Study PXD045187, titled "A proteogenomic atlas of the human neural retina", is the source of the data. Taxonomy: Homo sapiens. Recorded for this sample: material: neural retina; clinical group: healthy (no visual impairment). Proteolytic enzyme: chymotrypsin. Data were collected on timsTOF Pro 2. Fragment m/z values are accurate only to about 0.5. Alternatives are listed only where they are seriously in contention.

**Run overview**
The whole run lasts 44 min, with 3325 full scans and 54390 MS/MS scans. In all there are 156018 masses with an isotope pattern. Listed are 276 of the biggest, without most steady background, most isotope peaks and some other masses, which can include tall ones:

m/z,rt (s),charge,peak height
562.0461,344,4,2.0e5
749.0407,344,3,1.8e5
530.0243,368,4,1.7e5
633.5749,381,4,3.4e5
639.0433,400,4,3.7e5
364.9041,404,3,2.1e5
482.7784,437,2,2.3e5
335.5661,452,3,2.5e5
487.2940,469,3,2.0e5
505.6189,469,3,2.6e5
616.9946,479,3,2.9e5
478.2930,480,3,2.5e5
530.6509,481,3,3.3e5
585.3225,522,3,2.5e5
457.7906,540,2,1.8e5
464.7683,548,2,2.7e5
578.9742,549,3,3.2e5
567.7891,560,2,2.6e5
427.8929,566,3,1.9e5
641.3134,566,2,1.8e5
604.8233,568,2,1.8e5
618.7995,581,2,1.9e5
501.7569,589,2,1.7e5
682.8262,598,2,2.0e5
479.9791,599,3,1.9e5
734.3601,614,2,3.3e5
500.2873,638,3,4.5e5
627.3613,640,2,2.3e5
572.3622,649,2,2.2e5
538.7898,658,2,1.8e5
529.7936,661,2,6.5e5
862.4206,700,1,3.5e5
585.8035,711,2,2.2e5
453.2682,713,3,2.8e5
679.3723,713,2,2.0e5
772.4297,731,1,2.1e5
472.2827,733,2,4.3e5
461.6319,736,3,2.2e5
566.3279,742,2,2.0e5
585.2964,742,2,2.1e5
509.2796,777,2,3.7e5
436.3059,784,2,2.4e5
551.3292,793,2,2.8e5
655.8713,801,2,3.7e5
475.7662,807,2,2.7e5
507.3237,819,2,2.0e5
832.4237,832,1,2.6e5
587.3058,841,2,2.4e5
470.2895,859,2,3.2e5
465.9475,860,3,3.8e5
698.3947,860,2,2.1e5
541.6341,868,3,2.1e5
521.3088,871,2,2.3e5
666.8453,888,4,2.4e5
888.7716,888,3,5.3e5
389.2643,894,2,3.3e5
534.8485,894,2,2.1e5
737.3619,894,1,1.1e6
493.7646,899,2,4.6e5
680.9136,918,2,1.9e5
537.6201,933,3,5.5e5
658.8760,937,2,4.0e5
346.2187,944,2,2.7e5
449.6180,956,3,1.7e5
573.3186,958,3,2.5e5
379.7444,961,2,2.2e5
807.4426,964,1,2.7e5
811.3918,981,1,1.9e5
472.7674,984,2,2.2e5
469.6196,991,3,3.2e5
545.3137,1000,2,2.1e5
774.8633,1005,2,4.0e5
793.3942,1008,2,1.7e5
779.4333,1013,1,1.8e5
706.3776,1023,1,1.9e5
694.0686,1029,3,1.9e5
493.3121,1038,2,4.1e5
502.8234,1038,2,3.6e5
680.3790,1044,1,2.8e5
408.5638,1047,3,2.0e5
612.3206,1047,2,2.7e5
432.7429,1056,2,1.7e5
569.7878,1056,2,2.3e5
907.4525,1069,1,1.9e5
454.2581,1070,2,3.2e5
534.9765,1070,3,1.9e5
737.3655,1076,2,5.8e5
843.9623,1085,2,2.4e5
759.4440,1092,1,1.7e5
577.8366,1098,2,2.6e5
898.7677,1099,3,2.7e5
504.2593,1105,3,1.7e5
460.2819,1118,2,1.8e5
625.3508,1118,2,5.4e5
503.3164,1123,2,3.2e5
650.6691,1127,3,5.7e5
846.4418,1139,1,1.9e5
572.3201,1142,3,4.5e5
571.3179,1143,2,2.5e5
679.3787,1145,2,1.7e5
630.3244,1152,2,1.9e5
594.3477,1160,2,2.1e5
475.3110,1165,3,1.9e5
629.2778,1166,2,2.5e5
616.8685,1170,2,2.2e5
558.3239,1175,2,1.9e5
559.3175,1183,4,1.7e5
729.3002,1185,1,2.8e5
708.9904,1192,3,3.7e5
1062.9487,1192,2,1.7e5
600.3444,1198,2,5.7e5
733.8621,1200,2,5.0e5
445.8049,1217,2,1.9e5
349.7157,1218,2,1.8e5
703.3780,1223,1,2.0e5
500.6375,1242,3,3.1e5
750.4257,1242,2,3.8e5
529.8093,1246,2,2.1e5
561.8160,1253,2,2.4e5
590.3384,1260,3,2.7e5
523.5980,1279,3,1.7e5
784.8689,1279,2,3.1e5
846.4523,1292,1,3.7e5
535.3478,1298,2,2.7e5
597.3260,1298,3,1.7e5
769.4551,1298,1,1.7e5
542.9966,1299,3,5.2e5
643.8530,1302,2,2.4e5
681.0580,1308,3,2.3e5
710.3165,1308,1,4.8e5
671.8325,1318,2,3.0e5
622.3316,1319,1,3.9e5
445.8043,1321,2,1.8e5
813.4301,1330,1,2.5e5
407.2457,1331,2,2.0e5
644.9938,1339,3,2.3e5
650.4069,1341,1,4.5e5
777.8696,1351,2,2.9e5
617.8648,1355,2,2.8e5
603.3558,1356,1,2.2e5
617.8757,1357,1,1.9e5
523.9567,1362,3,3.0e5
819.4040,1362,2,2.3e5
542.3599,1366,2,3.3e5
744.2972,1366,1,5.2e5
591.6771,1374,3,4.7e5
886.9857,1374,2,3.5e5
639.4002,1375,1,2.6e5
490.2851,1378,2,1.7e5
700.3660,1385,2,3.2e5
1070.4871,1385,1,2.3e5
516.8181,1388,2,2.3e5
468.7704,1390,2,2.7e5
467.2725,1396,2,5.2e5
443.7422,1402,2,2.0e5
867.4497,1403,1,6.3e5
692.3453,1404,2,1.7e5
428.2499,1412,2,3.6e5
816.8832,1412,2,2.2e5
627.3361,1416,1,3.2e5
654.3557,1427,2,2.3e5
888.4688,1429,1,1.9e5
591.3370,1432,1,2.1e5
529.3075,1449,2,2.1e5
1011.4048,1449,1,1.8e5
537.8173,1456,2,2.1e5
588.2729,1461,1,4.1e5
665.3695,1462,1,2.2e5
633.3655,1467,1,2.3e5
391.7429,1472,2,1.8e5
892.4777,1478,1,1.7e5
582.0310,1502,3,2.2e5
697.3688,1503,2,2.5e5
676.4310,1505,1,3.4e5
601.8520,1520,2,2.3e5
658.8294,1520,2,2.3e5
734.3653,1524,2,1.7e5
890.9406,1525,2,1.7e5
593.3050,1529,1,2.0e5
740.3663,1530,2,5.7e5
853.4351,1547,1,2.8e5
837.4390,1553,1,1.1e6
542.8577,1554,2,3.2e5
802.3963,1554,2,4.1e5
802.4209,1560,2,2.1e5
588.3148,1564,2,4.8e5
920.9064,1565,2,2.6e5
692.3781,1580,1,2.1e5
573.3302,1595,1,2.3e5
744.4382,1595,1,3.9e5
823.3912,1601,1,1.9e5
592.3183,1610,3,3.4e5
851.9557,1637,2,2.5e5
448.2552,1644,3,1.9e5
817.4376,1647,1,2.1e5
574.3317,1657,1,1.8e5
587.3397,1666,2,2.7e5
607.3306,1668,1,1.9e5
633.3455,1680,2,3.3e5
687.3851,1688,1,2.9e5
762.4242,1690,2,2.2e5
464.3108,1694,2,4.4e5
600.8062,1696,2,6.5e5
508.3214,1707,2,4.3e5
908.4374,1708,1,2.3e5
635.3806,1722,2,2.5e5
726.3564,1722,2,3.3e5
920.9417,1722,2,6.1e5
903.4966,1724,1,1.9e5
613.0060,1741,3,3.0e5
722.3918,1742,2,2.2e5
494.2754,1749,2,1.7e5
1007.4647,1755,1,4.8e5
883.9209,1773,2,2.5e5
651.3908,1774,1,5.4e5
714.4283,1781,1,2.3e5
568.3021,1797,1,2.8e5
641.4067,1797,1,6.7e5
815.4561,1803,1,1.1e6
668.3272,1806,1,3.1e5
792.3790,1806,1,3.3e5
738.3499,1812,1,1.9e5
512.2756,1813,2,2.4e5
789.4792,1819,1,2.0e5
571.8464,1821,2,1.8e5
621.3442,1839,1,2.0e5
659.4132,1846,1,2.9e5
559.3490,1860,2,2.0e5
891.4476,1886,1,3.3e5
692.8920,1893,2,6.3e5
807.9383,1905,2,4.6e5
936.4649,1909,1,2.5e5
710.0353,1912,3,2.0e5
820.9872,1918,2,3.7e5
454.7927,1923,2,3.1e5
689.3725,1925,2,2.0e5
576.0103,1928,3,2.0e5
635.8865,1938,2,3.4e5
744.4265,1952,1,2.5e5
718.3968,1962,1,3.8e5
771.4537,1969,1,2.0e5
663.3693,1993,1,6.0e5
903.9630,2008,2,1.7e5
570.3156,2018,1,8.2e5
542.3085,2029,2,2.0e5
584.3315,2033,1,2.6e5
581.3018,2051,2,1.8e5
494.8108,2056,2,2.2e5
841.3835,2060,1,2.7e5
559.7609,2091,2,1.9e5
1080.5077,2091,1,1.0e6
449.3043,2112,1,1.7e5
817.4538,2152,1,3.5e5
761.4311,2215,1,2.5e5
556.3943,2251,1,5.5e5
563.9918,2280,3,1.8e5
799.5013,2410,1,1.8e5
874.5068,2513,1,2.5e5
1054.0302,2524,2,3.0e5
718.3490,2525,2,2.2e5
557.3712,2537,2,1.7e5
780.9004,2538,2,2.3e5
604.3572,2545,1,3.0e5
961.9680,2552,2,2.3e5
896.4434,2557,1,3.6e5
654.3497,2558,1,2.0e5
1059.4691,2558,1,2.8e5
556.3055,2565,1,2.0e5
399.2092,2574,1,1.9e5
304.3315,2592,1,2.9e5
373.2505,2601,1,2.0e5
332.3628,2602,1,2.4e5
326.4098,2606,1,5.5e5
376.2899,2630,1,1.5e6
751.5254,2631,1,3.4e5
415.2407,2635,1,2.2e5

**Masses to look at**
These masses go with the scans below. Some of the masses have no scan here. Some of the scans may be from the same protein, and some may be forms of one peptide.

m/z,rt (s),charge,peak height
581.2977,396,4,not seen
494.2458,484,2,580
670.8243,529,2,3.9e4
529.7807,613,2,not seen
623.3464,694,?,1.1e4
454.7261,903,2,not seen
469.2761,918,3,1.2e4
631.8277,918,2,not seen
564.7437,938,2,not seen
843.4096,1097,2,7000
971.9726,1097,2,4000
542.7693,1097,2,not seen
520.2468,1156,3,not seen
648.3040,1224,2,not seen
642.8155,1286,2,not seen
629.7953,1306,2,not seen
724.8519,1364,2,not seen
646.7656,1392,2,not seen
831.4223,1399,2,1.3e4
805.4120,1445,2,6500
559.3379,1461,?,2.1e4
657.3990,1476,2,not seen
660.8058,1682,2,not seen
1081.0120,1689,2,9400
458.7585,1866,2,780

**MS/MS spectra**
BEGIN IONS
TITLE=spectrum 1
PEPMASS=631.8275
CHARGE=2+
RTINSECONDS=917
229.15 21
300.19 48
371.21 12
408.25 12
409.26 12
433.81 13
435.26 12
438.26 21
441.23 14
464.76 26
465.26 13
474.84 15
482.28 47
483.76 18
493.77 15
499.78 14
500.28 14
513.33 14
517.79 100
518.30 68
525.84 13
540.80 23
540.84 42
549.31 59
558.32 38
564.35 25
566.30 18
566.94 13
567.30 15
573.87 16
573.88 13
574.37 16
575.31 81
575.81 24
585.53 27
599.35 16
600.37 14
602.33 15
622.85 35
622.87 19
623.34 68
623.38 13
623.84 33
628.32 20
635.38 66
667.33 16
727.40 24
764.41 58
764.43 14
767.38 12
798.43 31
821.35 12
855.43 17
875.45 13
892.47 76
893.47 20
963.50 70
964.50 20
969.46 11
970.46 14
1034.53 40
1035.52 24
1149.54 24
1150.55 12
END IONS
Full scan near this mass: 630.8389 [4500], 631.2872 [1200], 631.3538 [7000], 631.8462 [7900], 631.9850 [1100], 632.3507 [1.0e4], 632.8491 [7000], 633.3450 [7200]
Proposed peptide: IDAAQEARNKF (prob. 0.99)
Source protein: Glucosidase 2 subunit beta (PRKCSH, P14314)
Peaks accounted for: 517.79 [y9++], 575.31 [y10++], 892.47 [y7], 963.50 [y8], 635.38 [y5], 549.31 [b10++], 764.41 [y6], 300.19 [b3], 482.28 [y8++], 1034.53 [y9], 622.85 [parent-H2O++], 564.35 [y4], 1149.54 [y10], 1035.52 [y9 M+1], 229.15 [b2], 628.32 [b6], 964.50 [y8 M+1], 893.47 [y7 M+1], 855.43 [b8], 875.45 [y7-NH3], 408.25 [y3], 371.21 [b4], 1150.55 [y10 M+1], 969.46 [b9]

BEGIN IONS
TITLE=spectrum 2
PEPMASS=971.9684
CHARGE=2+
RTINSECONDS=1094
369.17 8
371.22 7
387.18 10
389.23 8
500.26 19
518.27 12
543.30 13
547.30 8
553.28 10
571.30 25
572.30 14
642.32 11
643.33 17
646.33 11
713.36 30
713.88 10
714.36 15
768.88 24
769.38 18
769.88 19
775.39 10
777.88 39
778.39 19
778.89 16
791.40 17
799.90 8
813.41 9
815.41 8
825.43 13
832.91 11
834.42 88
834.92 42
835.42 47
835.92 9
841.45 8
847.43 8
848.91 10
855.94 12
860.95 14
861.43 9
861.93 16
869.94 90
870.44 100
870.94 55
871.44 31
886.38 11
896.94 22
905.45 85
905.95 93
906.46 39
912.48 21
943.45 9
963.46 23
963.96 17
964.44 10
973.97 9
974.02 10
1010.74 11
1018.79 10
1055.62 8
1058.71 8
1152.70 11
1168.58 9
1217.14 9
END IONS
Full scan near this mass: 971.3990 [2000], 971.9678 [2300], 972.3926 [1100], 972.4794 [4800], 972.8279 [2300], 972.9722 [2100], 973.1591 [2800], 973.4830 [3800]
Proposed peptide: EEQLAAAKAQQEQELAAD (prob. 0.99)
Source protein: Glucosidase 2 subunit beta (PRKCSH, P14314)
Peaks accounted for: 869.94 [b16++], 905.45 [b17++], 777.88 [b14++], 713.36 [b7], 571.30 [b5], 912.48 [b9], 500.26 [b4], 543.30 [a5], 518.27 [y5], 642.32 [b6], 646.33 [y6], 886.38 [y8-NH3], 387.18 [b3], 553.28 [b5-H2O], 775.39 [y7], 1168.58 [b11], 813.41 [a8], 369.17 [b3-H2O], 841.45 [b8], 389.23 [y4], 371.22 [y4-H2O]

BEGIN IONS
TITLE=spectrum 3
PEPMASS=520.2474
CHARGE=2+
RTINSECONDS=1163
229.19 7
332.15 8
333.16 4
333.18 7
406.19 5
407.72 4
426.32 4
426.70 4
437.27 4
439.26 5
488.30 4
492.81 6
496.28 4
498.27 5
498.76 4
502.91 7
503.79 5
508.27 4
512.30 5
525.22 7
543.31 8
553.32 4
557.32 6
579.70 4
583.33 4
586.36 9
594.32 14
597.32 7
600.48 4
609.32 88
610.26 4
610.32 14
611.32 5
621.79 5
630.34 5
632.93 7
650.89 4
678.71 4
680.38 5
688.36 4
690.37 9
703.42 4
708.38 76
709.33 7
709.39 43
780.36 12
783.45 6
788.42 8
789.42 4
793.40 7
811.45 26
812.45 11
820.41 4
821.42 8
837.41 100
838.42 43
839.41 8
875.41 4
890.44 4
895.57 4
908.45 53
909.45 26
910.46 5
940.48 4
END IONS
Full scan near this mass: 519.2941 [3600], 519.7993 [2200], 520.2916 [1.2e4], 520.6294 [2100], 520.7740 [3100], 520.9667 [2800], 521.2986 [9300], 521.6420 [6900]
Proposed peptide: MAEVTREGF (prob. 0.99)
Source protein: Glucosidase 2 subunit beta (PRKCSH, P14314)
Peaks accounted for: 837.41 [y7], 609.32 [y5], 708.38 [y6], 908.45 [y8], 838.42 [y7 M+1], 909.45 [y8 M+1], 690.37 [y6-H2O], 332.15 [b3], 709.33 [y6 M+1], 688.36 [b6], 890.44 [y8-H2O], 820.41 [y7-NH3], 508.27 [y4], 610.26 [y5 M+1]

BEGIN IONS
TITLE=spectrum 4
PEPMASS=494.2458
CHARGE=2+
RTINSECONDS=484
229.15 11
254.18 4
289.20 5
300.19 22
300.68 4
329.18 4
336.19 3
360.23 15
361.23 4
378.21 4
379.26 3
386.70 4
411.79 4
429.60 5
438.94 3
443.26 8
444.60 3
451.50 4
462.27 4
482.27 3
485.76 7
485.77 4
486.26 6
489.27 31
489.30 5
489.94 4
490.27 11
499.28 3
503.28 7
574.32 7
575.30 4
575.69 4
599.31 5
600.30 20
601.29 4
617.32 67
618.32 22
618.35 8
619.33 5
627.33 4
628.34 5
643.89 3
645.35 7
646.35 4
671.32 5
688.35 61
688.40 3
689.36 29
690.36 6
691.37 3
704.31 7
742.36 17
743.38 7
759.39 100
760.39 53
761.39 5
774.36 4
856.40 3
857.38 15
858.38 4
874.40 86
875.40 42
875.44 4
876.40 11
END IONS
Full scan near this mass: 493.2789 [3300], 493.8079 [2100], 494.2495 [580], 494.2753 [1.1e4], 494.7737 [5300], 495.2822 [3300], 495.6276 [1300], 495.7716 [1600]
Against scan 1, this peptide measures about 275.16 Da lighter. The peaks in common include that scan's b2, b3 and b6. Moved by the same mass: that scan's y4 to 289.20 (y2 here), y5 to 360.23 (y3 here), y6 to 489.27 (y4 here), y7 to 617.32 (y5 here), y8 to 688.35 (y6 here).
Proposed peptide: IDAAQEARN (prob. 0.99)
Source protein: Glucosidase 2 subunit beta (PRKCSH, P14314)
Peaks accounted for: 759.39 [y7], 874.40 [y8], 617.32 [y5], 688.35 [y6], 760.39 [y7 M+1], 875.40 [y8 M+1], 489.27 [y4], 300.19 [b3], 618.32 [y5 M+1], 600.30 [y5-NH3 or a6], 742.36 [y7-NH3], 857.38 [y8-NH3], 360.23 [y3], 229.15 [b2], 743.38 [y7-NH3 M+1], 289.20 [y2], 628.34 [b6], 599.31 [y5-H2O], 361.23 [y3 M+1], 858.38 [y8-NH3 M+1], 482.27 [b5-NH3], 856.40 [y8-H2O], 499.28 [b5]

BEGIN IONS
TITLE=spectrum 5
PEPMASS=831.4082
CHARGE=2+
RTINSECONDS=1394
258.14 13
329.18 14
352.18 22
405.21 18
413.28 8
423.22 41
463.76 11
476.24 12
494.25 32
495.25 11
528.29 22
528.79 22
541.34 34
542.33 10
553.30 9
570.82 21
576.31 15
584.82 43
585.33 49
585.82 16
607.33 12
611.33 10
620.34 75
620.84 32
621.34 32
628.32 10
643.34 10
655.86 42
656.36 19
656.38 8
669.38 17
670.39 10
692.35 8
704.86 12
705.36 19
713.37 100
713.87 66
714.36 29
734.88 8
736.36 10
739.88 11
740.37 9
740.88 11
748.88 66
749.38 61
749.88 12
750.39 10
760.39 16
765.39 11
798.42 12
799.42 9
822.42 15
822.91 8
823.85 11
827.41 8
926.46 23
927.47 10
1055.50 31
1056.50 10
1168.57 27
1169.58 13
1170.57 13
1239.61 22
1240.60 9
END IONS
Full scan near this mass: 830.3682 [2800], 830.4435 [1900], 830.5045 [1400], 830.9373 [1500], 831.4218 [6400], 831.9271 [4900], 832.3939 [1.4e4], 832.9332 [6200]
Proposed peptide: AAAKAQQEQELAADAF (prob. 0.99)
Source protein: Glucosidase 2 subunit beta (PRKCSH, P14314)
Peaks accounted for: 713.37 [b14++], 620.34 [b12++], 748.88 [b15++], 584.82 [b11++], 655.86 [b13++], 423.22 [y4], 541.34 [b6], 494.25 [y5], 1055.50 [b10], 1168.57 [b11], 926.46 [b9], 352.18 [y3], 1239.61 [b12], 405.21 [y4-H2O], 669.38 [b7], 760.39 [y14++], 822.42 [parent-H2O++], 1169.58 [b11 M+1], 476.24 [y5-H2O], 798.42 [b8], 607.33 [y6], 495.25 [y5 M+1], 1056.50 [b10 M+1], 542.33 [b6 M+1], 927.47 [b9 M+1], 670.39 [b7 M+1], 736.36 [y7], 1240.60 [b12 M+1], 413.28 [b5]

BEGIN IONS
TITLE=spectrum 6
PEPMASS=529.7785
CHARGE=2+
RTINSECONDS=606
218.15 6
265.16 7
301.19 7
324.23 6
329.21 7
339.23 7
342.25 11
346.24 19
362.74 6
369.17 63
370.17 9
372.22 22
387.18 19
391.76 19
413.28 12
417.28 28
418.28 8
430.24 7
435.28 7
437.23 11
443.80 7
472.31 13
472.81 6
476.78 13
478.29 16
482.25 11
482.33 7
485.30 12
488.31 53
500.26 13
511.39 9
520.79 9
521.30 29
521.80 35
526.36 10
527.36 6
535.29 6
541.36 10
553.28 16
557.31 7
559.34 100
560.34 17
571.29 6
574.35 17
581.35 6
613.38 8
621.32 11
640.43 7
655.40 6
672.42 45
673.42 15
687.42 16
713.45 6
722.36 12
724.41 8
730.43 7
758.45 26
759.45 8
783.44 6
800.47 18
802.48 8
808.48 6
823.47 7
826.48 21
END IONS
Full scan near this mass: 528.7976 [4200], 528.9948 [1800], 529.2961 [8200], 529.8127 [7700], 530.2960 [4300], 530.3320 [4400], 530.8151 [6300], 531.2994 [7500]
Compared with scan 2, the neutral mass is about 884.38 Da lighter. Shared peaks include that scan's b3, b4, b5 and b7.
Proposed peptide: EEQLAAAKAQ (prob. 0.99)
Source protein: Glucosidase 2 subunit beta (PRKCSH, P14314)
Peaks accounted for: 559.34 [y6], 369.17 [b3-H2O], 488.31 [y5], 672.42 [y7], 417.28 [y4], 346.24 [y3], 387.18 [b3], 800.47 [y8], 560.34 [y6 M+1], 553.28 [b5-H2O], 673.42 [y7 M+1], 500.26 [b4], 472.31 [a4], 482.25 [b4-H2O], 520.79 [parent-H2O++], 418.28 [y4 M+1], 823.47 [b8-H2O], 329.21 [y3-NH3], 571.29 [b5], 783.44 [y8-NH3], 218.15 [y2], 655.40 [y7-NH3], 713.45 [b7]

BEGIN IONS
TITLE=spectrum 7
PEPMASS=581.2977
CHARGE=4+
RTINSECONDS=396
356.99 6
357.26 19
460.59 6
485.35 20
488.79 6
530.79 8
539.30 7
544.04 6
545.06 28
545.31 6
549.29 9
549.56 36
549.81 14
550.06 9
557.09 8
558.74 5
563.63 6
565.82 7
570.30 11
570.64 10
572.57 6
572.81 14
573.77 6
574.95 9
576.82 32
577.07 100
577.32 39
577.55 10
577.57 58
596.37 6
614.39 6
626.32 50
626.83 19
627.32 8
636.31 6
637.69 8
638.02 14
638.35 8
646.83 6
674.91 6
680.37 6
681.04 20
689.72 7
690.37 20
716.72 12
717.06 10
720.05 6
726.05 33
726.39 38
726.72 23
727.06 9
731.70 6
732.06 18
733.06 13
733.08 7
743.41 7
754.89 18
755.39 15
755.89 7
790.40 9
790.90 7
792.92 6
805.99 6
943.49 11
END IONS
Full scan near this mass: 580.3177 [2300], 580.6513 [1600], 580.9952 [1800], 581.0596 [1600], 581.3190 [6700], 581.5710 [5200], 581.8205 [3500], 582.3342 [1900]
Proposed peptide: RTVKEEAEKPEREAKEQHQ (prob. 0.99)
Source protein: Glucosidase 2 subunit beta (PRKCSH, P14314)
Peaks accounted for: 577.07 [parent-H2O++++], 626.32 [y10++], 726.05 [b18+++], 690.37 [y11++], 485.35 [b4], 357.26 [b3], 754.89 [y12++], 638.02 [b16+++], 943.49 [b8], 570.64 [y14+++], 790.40 [y13++], 743.41 [b6], 596.37 [b5-H2O], 614.39 [b5]

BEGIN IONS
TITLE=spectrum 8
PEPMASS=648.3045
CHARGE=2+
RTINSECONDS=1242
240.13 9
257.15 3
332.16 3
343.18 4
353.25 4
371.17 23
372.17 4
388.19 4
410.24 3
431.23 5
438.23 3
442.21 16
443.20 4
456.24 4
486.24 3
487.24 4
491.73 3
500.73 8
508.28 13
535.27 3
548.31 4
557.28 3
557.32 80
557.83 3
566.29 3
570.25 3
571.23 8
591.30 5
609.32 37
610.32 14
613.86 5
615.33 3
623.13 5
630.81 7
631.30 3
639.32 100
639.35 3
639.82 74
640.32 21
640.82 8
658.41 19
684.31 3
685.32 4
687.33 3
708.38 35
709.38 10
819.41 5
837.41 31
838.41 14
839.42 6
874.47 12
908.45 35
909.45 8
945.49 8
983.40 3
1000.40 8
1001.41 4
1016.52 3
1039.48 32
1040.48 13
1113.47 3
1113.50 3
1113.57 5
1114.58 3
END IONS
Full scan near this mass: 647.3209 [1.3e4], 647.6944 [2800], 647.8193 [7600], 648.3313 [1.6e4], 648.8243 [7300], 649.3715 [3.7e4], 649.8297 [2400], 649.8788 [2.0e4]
Compared with scan 3, the neutral mass is about 256.11 Da heavier. The peaks in common include scan 3's y4, y5, y6, y7 and y8.
Proposed peptide: QQMAEVTREGF (prob. 0.99)
Source protein: Glucosidase 2 subunit beta (PRKCSH, P14314)
Peaks accounted for: 639.32 [parent-H2O++], 609.32 [y5], 908.45 [y8], 708.38 [y6], 1039.48 [y9], 837.41 [y7], 371.17 [b3-NH3], 442.21 [b4-NH3], 610.32 [y5 M+1], 838.41 [y7 M+1], 1040.48 [y9 M+1], 508.28 [y4], 709.38 [y6 M+1], 240.13 [b2-NH3], 909.45 [y8 M+1], 571.23 [b5-NH3], 591.30 [y5-H2O], 819.41 [y7-H2O], 1113.57 [b10-NH3], 431.23 [a4], 372.17 [b3-NH3 M+1], 388.19 [b3], 443.20 [b4-NH3 M+1], 570.25 [b5-H2O], 257.15 [b2], 687.33 [b6], 1114.58 [b10-NH3 M+1]

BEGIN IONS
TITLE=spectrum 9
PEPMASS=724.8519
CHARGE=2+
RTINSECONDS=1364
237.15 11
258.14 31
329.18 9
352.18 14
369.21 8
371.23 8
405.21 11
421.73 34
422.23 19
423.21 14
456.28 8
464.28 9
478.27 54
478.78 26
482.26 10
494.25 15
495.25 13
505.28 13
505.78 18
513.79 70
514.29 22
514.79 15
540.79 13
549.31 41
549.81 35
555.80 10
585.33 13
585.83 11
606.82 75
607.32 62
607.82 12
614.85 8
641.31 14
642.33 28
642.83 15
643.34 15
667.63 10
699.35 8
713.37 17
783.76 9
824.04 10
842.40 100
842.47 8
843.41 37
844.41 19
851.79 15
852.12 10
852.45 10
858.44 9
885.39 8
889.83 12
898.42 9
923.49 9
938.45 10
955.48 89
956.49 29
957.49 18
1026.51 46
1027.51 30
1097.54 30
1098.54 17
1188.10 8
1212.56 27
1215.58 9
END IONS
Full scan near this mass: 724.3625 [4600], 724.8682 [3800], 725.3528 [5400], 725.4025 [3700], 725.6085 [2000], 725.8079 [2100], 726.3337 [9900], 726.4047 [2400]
Relative to scan 5, this peptide measures about 213.11 Da lighter. Shared peaks include that scan's y3, y4, y5 and y6. Moved by the same mass: scan 5's b7 to 456.28 (b4 here), b8 to 585.33 (b5 here), b9 to 713.37 (b6 here), b10 to 842.40 (b7 here), b11 to 955.48 (b8 here).
Proposed peptide: KAQQEQELAADAF (prob. 0.99)
Source protein: Glucosidase 2 subunit beta (PRKCSH, P14314)
Peaks accounted for: 842.40 [b7], 955.48 [b8], 606.82 [b11++], 513.79 [b9++], 607.32 [y6], 478.27 [b8++], 1026.51 [b9], 549.31 [b10++], 421.73 [b7++], 1097.54 [b10], 1027.51 [b9 M+1], 956.49 [b8 M+1], 642.33 [b12++], 1212.56 [b11], 713.37 [b6], 1098.54 [b10 M+1], 494.25 [y5], 423.21 [y4], 352.18 [y3], 585.33 [b5], 405.21 [y4-H2O], 237.15 [y2], 938.45 [b8-NH3], 456.28 [b4]

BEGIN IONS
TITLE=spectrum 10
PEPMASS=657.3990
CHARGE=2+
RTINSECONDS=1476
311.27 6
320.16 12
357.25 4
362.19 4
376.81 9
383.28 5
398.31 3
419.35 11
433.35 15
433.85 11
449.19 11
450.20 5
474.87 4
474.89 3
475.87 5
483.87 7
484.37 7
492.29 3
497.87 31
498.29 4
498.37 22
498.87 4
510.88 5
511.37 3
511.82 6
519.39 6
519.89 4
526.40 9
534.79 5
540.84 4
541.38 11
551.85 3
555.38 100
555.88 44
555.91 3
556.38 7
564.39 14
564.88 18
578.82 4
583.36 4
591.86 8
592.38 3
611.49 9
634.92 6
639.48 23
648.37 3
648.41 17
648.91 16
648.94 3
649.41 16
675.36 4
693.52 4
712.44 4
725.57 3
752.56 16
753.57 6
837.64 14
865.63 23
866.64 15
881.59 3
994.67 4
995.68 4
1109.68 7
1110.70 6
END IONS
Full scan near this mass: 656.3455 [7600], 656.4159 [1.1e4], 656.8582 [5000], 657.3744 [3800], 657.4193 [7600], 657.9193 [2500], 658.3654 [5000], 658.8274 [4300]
Proposed peptide: RLKKILIEDW (prob. 0.99)
Source protein: Glucosidase 2 subunit beta (PRKCSH, P14314)
Peaks accounted for: 555.38 [b9++], 497.87 [b8++], 639.48 [b5], 865.63 [b7], 498.37 [a4], 648.41 [parent-H2O++], 752.56 [b6], 433.35 [b7++], 866.64 [b7 M+1], 837.64 [a7], 320.16 [y2], 449.19 [y3], 376.81 [b6++], 611.49 [a5], 526.40 [b4], 1109.68 [b9], 753.57 [b6 M+1], 1110.70 [b9 M+1], 675.36 [y5], 994.67 [b8], 398.31 [b3]

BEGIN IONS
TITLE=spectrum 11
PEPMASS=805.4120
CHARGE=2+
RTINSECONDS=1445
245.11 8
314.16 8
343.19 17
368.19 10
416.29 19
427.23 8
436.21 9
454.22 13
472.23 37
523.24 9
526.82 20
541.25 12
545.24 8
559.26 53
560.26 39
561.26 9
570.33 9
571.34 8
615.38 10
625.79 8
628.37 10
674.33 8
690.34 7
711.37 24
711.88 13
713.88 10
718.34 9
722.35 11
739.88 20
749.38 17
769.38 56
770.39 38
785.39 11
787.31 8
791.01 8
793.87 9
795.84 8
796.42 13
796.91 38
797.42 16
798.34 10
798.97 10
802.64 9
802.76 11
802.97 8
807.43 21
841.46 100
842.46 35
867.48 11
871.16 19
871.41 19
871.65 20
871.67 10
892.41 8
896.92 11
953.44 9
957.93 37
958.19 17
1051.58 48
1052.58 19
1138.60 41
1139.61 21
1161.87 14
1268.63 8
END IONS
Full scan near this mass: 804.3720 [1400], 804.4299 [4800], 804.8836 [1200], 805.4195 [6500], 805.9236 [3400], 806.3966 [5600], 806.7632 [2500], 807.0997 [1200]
Proposed peptide: SPASESPLPEAQRAGL (prob. 0.99)
Source protein: Cone-rod homeobox protein (CRX, O43186)
Peaks accounted for: 841.46 [y8], 769.38 [b8], 559.26 [b6], 1051.58 [y10], 1138.60 [y11], 472.23 [b5], 842.46 [y8 M+1], 711.37 [b14++], 1139.61 [y11 M+1], 739.88 [b15++], 1052.58 [y10 M+1], 416.29 [y4], 343.19 [b4], 796.42 [parent-H2O++], 454.22 [b5-H2O], 541.25 [b6-H2O], 628.37 [a7], 615.38 [y6]

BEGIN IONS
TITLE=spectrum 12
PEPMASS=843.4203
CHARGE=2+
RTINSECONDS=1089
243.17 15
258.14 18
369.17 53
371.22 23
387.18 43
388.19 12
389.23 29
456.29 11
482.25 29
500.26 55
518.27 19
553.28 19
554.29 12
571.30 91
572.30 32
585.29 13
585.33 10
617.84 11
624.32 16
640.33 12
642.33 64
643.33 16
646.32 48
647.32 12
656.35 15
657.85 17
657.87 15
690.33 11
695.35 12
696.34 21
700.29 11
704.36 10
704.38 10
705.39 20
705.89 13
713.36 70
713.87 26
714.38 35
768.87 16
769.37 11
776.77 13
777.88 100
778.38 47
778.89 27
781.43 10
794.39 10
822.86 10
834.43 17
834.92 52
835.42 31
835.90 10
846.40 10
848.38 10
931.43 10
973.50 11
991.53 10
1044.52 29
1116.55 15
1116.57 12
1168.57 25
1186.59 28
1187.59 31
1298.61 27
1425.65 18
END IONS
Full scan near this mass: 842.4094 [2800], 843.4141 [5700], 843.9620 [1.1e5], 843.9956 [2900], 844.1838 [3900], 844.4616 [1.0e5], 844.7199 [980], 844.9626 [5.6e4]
Compared with scan 2, the neutral mass is about 257.10 Da lighter. Shared peaks include scan 2's b3, b4, b5, b6, b7, b11 and b14++. Shifted by that mass: scan 2's y6 to 389.23 (y3 here), y7 to 518.27 (y4 here).
Proposed peptide: EEQLAAAKAQQEQEL (prob. 0.99)
Source protein: Glucosidase 2 subunit beta (PRKCSH, P14314)
Peaks accounted for: 777.88 [b14++], 571.30 [b5], 713.36 [b7], 642.33 [b6], 500.26 [b4], 369.17 [b3-H2O], 646.32 [y5], 387.18 [b3], 572.30 [b5 M+1], 482.25 [b4-H2O], 389.23 [y3], 1044.52 [y9], 1186.59 [y11], 1168.57 [b11], 371.22 [y3-H2O], 696.34 [b7-NH3], 518.27 [y4], 553.28 [b5-H2O], 1425.65 [b13], 834.43 [parent-H2O++], 624.32 [b6-H2O], 643.33 [b6 M+1], 243.17 [y2-H2O], 695.35 [b7-H2O], 647.32 [y5 M+1], 388.19 [b3 M+1], 973.50 [y8]

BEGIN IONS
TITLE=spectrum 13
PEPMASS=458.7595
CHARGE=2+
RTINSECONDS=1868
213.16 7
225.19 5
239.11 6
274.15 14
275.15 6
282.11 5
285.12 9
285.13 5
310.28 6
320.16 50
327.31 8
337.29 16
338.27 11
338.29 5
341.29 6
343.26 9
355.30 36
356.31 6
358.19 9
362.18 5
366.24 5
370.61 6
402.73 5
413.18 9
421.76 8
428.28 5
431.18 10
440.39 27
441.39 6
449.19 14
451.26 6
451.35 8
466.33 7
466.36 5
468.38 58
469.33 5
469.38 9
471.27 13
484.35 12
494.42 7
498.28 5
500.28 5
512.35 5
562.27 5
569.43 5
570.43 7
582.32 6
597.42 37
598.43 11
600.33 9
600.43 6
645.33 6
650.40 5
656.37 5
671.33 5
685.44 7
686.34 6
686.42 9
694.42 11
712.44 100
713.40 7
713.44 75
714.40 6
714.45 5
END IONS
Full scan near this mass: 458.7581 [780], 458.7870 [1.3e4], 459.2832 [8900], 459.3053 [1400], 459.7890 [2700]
Relative to scan 10, this peptide measures about 397.28 Da lighter. Shared peaks include scan 10's y2 and y3. Shifted by that mass: scan 10's b6 to 355.30 (b3 here), b7 to 468.38 (b4 here), b8 to 597.42 (b5 here), b9 to 712.44 (b6 here).
Proposed peptide: KILIEDW (prob. 0.98)
Source protein: Glucosidase 2 subunit beta (PRKCSH, P14314)
Peaks accounted for: 712.44 [b6], 468.38 [b4], 320.16 [y2], 597.42 [b5], 355.30 [b3], 440.39 [a4], 337.29 [b3-H2O], 449.19 [y3], 598.43 [b5 M+1], 694.42 [b6-H2O], 431.18 [y3-H2O], 327.31 [a3], 451.35 [b4-NH3], 713.40 [b6 M+1], 356.31 [b3 M+1], 225.19 [b2-NH3], 562.27 [y4], 569.43 [a5], 469.33 [b4 M+1]

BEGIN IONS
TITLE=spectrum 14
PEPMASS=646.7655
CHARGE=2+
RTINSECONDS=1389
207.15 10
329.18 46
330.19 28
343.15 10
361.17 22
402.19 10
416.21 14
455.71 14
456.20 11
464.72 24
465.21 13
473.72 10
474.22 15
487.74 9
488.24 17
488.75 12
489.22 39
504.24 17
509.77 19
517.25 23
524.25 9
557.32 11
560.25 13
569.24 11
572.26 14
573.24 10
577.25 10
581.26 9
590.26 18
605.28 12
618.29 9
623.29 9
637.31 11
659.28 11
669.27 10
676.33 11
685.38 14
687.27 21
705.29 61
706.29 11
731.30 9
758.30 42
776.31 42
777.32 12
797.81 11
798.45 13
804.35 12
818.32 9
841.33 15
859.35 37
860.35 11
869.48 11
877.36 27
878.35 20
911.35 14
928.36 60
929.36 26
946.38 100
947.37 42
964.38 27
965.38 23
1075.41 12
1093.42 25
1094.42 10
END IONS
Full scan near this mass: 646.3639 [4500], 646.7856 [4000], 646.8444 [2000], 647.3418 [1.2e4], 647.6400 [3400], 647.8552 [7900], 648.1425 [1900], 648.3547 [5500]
Proposed peptide: SGDTQTDATSFY (prob. 0.99)
Source protein: Glucosidase 2 subunit beta (PRKCSH, P14314)
Peaks accounted for: 946.38 [b10-H2O], 705.29 [b7], 329.18 [y2], 947.37 [b10-H2O M+1], 758.30 [b8-H2O], 776.31 [b8], 489.22 [b5], 859.35 [b9-H2O], 877.36 [b9], 964.38 [b10], 1093.42 [b11-H2O], 517.25 [y4], 361.17 [b4], 687.27 [b7-H2O], 590.26 [b6], 572.26 [b6-H2O], 416.21 [y3], 777.32 [b8 M+1], 804.35 [y7], 706.29 [b7 M+1], 343.15 [b4-H2O]

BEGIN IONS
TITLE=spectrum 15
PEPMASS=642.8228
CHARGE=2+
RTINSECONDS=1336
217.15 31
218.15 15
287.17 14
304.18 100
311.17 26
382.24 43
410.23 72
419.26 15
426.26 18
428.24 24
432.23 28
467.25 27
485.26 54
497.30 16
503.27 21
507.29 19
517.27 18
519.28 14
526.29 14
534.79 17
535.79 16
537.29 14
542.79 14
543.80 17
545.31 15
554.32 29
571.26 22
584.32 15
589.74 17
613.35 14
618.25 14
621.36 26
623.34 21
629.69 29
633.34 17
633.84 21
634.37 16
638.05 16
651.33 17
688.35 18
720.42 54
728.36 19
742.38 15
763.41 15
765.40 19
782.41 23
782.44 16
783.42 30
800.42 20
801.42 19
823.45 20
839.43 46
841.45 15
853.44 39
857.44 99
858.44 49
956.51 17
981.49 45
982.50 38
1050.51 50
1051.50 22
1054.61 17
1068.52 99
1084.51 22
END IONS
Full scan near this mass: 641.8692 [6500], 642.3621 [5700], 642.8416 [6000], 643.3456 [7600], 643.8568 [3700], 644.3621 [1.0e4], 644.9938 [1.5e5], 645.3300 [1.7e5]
Proposed peptide: SGPSVGPSLAQSPT (prob. 0.99)
Source protein: Cone-rod homeobox protein (CRX, O43186)
Peaks accounted for: 304.18 [y3], 857.44 [y9], 1068.52 [b12], 410.23 [b5-H2O], 485.26 [b6], 1050.51 [b12-H2O], 858.44 [y9 M+1], 981.49 [b11], 853.44 [b10], 217.15 [y2], 783.42 [y8-NH3], 554.32 [a7], 432.23 [y4], 467.25 [b6-H2O], 311.17 [b4-H2O], 428.24 [b5], 782.41 [b9], 633.84 [parent-H2O++], 503.27 [y5], 800.42 [y8], 651.33 [b8-H2O], 956.51 [y10]

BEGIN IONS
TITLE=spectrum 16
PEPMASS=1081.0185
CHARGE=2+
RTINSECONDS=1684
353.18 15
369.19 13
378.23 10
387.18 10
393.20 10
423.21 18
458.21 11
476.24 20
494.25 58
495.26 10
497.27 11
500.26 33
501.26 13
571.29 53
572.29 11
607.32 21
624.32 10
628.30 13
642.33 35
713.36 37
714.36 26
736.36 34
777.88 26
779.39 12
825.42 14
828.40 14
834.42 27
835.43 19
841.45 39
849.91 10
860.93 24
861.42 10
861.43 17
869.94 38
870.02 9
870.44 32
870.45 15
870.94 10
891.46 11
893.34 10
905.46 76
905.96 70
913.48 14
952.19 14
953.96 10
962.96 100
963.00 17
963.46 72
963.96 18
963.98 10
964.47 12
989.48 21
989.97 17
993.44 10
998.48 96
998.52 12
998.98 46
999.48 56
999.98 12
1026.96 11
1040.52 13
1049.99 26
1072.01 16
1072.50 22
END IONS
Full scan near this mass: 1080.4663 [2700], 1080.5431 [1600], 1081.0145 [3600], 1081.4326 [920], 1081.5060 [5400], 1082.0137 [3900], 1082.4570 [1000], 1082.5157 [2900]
Compared with scan 2, the neutral mass is about 218.10 Da heavier. Shared peaks include that scan's b3, b4, b5, b6, b7, b8, b16++ and b17++. Shifted by that mass: scan 2's y4 to 607.32 (y6 here), y5 to 736.36 (y7 here), y7 to 993.44 (y9 here).
Proposed peptide: EEQLAAAKAQQEQELAADAF (prob. 0.99)
Source protein: Glucosidase 2 subunit beta (PRKCSH, P14314)
Peaks accounted for: 962.96 [b18++], 998.48 [b19++], 905.46 [b17++], 494.25 [y5], 571.29 [b5], 841.45 [b8], 869.94 [b16++], 713.36 [b7], 642.33 [b6], 736.36 [y7], 500.26 [b4], 607.32 [y6], 476.24 [y5-H2O], 423.21 [y4], 1072.01 [parent-H2O++], 952.19 [y18++], 369.19 [b3-H2O], 501.26 [b4 M+1], 1040.52 [b10], 572.29 [b5 M+1], 387.18 [b3], 495.26 [y5 M+1], 624.32 [b6-H2O], 993.44 [y9]

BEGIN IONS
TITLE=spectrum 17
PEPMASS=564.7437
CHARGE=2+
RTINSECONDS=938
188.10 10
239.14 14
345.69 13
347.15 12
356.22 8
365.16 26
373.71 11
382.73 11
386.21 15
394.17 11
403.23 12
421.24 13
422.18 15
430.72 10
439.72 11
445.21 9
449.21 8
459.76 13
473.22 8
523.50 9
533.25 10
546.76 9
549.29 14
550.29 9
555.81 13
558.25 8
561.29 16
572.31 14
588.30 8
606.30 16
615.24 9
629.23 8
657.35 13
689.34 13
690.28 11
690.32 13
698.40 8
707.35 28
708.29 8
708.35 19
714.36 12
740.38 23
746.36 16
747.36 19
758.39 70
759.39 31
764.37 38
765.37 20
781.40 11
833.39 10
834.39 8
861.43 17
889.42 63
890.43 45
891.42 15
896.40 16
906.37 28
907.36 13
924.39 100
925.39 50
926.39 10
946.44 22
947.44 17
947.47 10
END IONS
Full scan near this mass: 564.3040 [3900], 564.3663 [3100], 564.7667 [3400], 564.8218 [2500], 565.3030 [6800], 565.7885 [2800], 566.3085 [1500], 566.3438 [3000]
Proposed peptide: KYEQGTGC[Carbamidomethyl]W (prob. 0.99)
Source protein: Glucosidase 2 subunit beta (PRKCSH, P14314)
Peaks accounted for: 924.39 [b8], 925.39 [b8 M+1], 764.37 [b7], 707.35 [b6], 906.37 [b8-H2O], 365.16 [y2], 765.37 [b7 M+1], 747.36 [b7-NH3], 746.36 [b7-H2O], 606.30 [b5], 422.18 [y3], 549.29 [b4], 421.24 [b3], 555.81 [parent-H2O++], 690.32 [b6-NH3 or y6-H2O], 689.34 [b6-H2O], 403.23 [b3-H2O], 347.15 [y2-H2O], 708.29 [y6], 588.30 [b5-H2O]

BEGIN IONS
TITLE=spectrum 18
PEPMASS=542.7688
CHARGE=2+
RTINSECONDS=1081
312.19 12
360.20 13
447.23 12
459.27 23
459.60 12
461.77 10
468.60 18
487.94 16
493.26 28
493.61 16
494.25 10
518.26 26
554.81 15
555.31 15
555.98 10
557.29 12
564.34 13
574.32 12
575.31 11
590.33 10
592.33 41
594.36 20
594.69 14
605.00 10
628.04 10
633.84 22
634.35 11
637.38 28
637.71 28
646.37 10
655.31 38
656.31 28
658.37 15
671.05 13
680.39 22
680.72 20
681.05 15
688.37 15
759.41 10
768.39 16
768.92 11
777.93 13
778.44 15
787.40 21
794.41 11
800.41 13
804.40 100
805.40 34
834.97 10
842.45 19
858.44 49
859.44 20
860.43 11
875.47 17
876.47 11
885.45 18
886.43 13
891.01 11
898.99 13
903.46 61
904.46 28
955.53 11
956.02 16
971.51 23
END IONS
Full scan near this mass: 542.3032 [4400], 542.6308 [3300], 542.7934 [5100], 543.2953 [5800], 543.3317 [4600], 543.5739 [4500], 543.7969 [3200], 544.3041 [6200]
Proposed peptide: AKTQYPDVY (prob. 0.99)
Source protein: Cone-rod homeobox protein (CRX, O43186)
Peaks accounted for: 804.40 [b7], 903.46 [b8], 592.33 [b5], 805.40 [b7 M+1], 656.31 [y5], 493.26 [y4], 904.46 [b8 M+1], 787.40 [b7-NH3], 885.45 [y7], 574.32 [b5-H2O]

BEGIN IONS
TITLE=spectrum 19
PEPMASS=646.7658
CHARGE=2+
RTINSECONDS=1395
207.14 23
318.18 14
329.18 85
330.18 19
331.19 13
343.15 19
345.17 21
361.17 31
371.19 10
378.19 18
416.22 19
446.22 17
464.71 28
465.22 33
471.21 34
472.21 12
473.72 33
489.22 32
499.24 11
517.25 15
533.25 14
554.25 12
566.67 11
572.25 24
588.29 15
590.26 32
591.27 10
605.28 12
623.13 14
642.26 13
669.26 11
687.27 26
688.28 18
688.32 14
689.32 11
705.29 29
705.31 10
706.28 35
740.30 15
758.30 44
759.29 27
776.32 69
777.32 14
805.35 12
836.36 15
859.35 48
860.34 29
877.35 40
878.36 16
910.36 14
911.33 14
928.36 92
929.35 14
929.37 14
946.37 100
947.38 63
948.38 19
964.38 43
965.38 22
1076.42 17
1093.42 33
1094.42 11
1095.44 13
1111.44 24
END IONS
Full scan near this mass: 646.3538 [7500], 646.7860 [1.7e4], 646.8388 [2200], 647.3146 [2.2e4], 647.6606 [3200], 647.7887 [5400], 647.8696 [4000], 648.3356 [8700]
Same precursor as scan 14 and at about the same time. The peaks in common include scan 14's b6, b7, b8, b9, b10, y2, y3 and y4.
Proposed peptide: SGDTQTDATSFY (prob. 0.99)
Source protein: Glucosidase 2 subunit beta (PRKCSH, P14314)
Peaks accounted for: 946.37 [b10-H2O], 329.18 [y2], 776.32 [b8], 947.38 [b10-H2O M+1], 859.35 [b9-H2O], 758.30 [b8-H2O], 964.38 [b10], 877.35 [b9], 471.21 [b5-H2O], 1093.42 [b11-H2O], 590.26 [b6], 489.22 [b5], 361.17 [b4], 705.29 [b7], 687.27 [b7-H2O], 572.25 [b6-H2O], 1111.44 [b11], 965.38 [b10 M+1], 343.15 [b4-H2O], 416.22 [y3], 878.36 [b9 M+1], 588.29 [y5], 517.25 [y4], 777.32 [b8 M+1], 499.24 [y4-H2O], 591.27 [b6 M+1]

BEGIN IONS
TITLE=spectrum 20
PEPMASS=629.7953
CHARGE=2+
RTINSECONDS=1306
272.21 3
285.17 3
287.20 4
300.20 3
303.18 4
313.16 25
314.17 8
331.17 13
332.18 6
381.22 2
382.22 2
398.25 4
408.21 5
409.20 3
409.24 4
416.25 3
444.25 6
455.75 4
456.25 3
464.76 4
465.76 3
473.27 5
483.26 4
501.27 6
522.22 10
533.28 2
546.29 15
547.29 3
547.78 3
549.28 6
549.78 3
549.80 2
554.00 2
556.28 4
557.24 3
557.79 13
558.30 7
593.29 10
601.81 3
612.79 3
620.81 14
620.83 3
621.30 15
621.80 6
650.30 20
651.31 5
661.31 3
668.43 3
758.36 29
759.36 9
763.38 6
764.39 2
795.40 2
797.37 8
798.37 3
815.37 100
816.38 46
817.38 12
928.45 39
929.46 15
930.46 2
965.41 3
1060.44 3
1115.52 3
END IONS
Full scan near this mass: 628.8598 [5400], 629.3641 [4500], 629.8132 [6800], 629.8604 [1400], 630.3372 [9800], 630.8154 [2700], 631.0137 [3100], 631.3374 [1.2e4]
Proposed peptide: GSWIGPDHDKF (prob. 0.99)
Source protein: Glucosidase 2 subunit beta (PRKCSH, P14314)
Peaks accounted for: 815.37 [y7], 816.38 [y7 M+1], 928.45 [y8], 758.36 [y6], 313.16 [b3-H2O], 546.29 [y4], 929.46 [y8 M+1], 620.81 [parent-H2O++], 557.79 [y9++], 331.17 [b3], 759.36 [y6 M+1], 797.37 [y7-H2O], 501.27 [b5], 444.25 [b4], 473.27 [a5], 408.21 [y7++], 483.26 [b5-H2O], 303.18 [a3], 409.24 [y3], 464.76 [y8++], 661.31 [y5], 416.25 [a4], 965.41 [b9], 547.29 [y4 M+1]

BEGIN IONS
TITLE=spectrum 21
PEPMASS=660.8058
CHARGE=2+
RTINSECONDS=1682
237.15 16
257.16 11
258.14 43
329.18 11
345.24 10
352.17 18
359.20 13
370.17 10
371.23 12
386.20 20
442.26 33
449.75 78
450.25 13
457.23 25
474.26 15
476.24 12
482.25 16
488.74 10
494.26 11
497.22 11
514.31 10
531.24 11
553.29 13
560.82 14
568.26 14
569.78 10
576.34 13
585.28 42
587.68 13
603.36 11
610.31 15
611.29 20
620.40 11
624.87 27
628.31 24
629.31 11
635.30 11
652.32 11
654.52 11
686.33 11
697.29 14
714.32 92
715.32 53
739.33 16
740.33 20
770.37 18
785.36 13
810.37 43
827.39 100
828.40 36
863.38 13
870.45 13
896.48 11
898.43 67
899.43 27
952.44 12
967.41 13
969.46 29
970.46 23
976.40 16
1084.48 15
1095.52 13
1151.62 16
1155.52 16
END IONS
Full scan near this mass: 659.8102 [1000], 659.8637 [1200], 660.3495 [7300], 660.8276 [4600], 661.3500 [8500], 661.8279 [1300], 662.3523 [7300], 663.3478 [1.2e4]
Compared with scan 9, the neutral mass is about 128.09 Da lighter. Shared peaks include scan 9's y2, y3 and y5. Moved by the same mass: that scan's b5 to 457.23 (b4 here), b6 to 585.28 (b5 here), b7 to 714.32 (b6 here), b8 to 827.39 (b7 here), b9 to 898.43 (b8 here).
Proposed peptide: AQQEQELAADAF (prob. 0.99)
Source protein: Glucosidase 2 subunit beta (PRKCSH, P14314)
Peaks accounted for: 827.39 [b7], 714.32 [b6], 898.43 [b8], 715.32 [b6 M+1], 810.37 [b7-NH3], 585.28 [b5], 828.40 [b7 M+1], 969.46 [b9], 899.43 [b8 M+1], 457.23 [b4], 970.46 [b9 M+1], 352.17 [y3], 1155.52 [b11], 976.40 [y9-NH3], 237.15 [y2], 1084.48 [b10], 697.29 [b6-NH3], 568.26 [b5-NH3], 870.45 [a8], 476.24 [y5-H2O], 952.44 [b9-NH3], 494.26 [y5], 686.33 [a6]

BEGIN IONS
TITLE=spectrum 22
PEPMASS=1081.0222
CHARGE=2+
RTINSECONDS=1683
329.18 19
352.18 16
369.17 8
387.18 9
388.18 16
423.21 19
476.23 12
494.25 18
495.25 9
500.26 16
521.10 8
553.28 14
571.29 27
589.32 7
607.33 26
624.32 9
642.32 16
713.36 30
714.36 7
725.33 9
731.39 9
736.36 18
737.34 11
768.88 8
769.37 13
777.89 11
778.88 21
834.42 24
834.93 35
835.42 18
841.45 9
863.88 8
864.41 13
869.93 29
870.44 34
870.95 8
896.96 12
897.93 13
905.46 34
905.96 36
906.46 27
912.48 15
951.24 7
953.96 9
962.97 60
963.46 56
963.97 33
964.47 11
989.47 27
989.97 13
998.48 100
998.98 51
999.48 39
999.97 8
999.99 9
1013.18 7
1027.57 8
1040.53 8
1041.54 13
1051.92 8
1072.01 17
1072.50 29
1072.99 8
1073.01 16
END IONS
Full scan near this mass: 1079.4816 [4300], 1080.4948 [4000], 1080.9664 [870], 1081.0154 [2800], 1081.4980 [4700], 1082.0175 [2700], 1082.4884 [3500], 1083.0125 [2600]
The same precursor as scan 16 and at about the same time. Recurring here: scan 16's b10, b17++, b18++, b19++, y4, y5, y6 and y7.
Proposed peptide: EEQLAAAKAQQEQELAADAF (prob. 0.99)
Source protein: Glucosidase 2 subunit beta (PRKCSH, P14314)
Peaks accounted for: 998.48 [b19++], 962.97 [b18++], 905.46 [b17++], 713.36 [b7], 571.29 [b5], 607.33 [y6], 423.21 [y4], 736.36 [y7], 494.25 [y5], 1072.01 [parent-H2O++], 500.26 [b4], 642.32 [b6], 352.18 [y3], 912.48 [b9], 553.28 [b5-H2O], 864.41 [y8], 476.23 [y5-H2O], 737.34 [y7 M+1], 624.32 [b6-H2O], 841.45 [b8], 387.18 [b3], 369.17 [b3-H2O], 1040.53 [b10], 714.36 [b7 M+1], 589.32 [y6-H2O]

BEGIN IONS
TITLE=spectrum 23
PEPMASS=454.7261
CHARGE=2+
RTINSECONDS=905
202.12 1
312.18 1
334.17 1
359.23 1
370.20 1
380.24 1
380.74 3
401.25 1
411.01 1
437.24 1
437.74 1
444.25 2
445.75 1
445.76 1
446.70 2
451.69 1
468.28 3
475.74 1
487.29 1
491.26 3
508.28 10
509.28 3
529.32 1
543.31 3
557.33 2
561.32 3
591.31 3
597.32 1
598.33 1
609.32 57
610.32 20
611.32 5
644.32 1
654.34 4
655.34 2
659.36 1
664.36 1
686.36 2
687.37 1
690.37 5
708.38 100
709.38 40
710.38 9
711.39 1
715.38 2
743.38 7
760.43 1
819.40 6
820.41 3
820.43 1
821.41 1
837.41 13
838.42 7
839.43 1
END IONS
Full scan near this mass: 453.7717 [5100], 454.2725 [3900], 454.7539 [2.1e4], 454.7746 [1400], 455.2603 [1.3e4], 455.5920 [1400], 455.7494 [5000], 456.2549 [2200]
Compared with scan 3, the neutral mass is about 131.04 Da lighter. Shared peaks include scan 3's y4, y5, y6 and y7.
Proposed peptide: AEVTREGF (prob. 0.99)
Source protein: Glucosidase 2 subunit beta (PRKCSH, P14314)
Peaks accounted for: 708.38 [y6], 609.32 [y5], 709.38 [y6 M+1], 610.32 [y5 M+1], 837.41 [y7], 508.28 [y4], 838.42 [y7 M+1], 743.38 [b7], 819.40 [y7-H2O], 690.37 [y6-H2O], 591.31 [y5-H2O], 509.28 [y4 M+1], 491.26 [y4-NH3]

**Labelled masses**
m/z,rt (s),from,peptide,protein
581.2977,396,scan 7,RTVKEEAEKPEREAKEQHQ,PRKCSH
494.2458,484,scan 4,IDAAQEARN,PRKCSH
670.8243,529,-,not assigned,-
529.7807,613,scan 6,EEQLAAAKAQ,PRKCSH
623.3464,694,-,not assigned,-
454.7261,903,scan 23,AEVTREGF,PRKCSH
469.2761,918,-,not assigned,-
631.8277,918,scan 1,IDAAQEARNKF,PRKCSH
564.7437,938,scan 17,KYEQGTGC[Carbamidomethyl]W,PRKCSH
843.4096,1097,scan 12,EEQLAAAKAQQEQEL,PRKCSH
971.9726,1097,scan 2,EEQLAAAKAQQEQELAAD,PRKCSH
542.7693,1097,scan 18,AKTQYPDVY,CRX
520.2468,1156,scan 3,MAEVTREGF,PRKCSH
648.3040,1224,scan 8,QQMAEVTREGF,PRKCSH
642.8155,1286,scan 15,SGPSVGPSLAQSPT,CRX
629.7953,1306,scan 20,GSWIGPDHDKF,PRKCSH
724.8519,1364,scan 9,KAQQEQELAADAF,PRKCSH
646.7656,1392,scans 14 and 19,SGDTQTDATSFY,PRKCSH
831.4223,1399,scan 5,AAAKAQQEQELAADAF,PRKCSH
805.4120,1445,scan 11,SPASESPLPEAQRAGL,CRX
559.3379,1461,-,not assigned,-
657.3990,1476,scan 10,RLKKILIEDW,PRKCSH
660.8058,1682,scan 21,AQQEQELAADAF,PRKCSH
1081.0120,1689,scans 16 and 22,EEQLAAAKAQQEQELAADAF,PRKCSH
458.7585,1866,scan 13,KILIEDW,PRKCSH

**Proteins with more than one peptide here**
- Scans 1, 2, 3, 4, 5, 6, 7, 8, 9, 10, 12, 13, 14, 16, 17, 19, 20, 21, 22 and 23: 18 peptides of Glucosidase 2 subunit beta (PRKCSH, P14314). These scans cover residues 128-148, 177-195, 199-218, 258-269, 367-377, 450-460 and 464-472 of its 528 residues.
- Scans 11, 15 and 18: 3 peptides of Cone-rod homeobox protein (CRX, O43186). These scans cover residues 59-67, 164-179 and 238-251 of its 299 residues.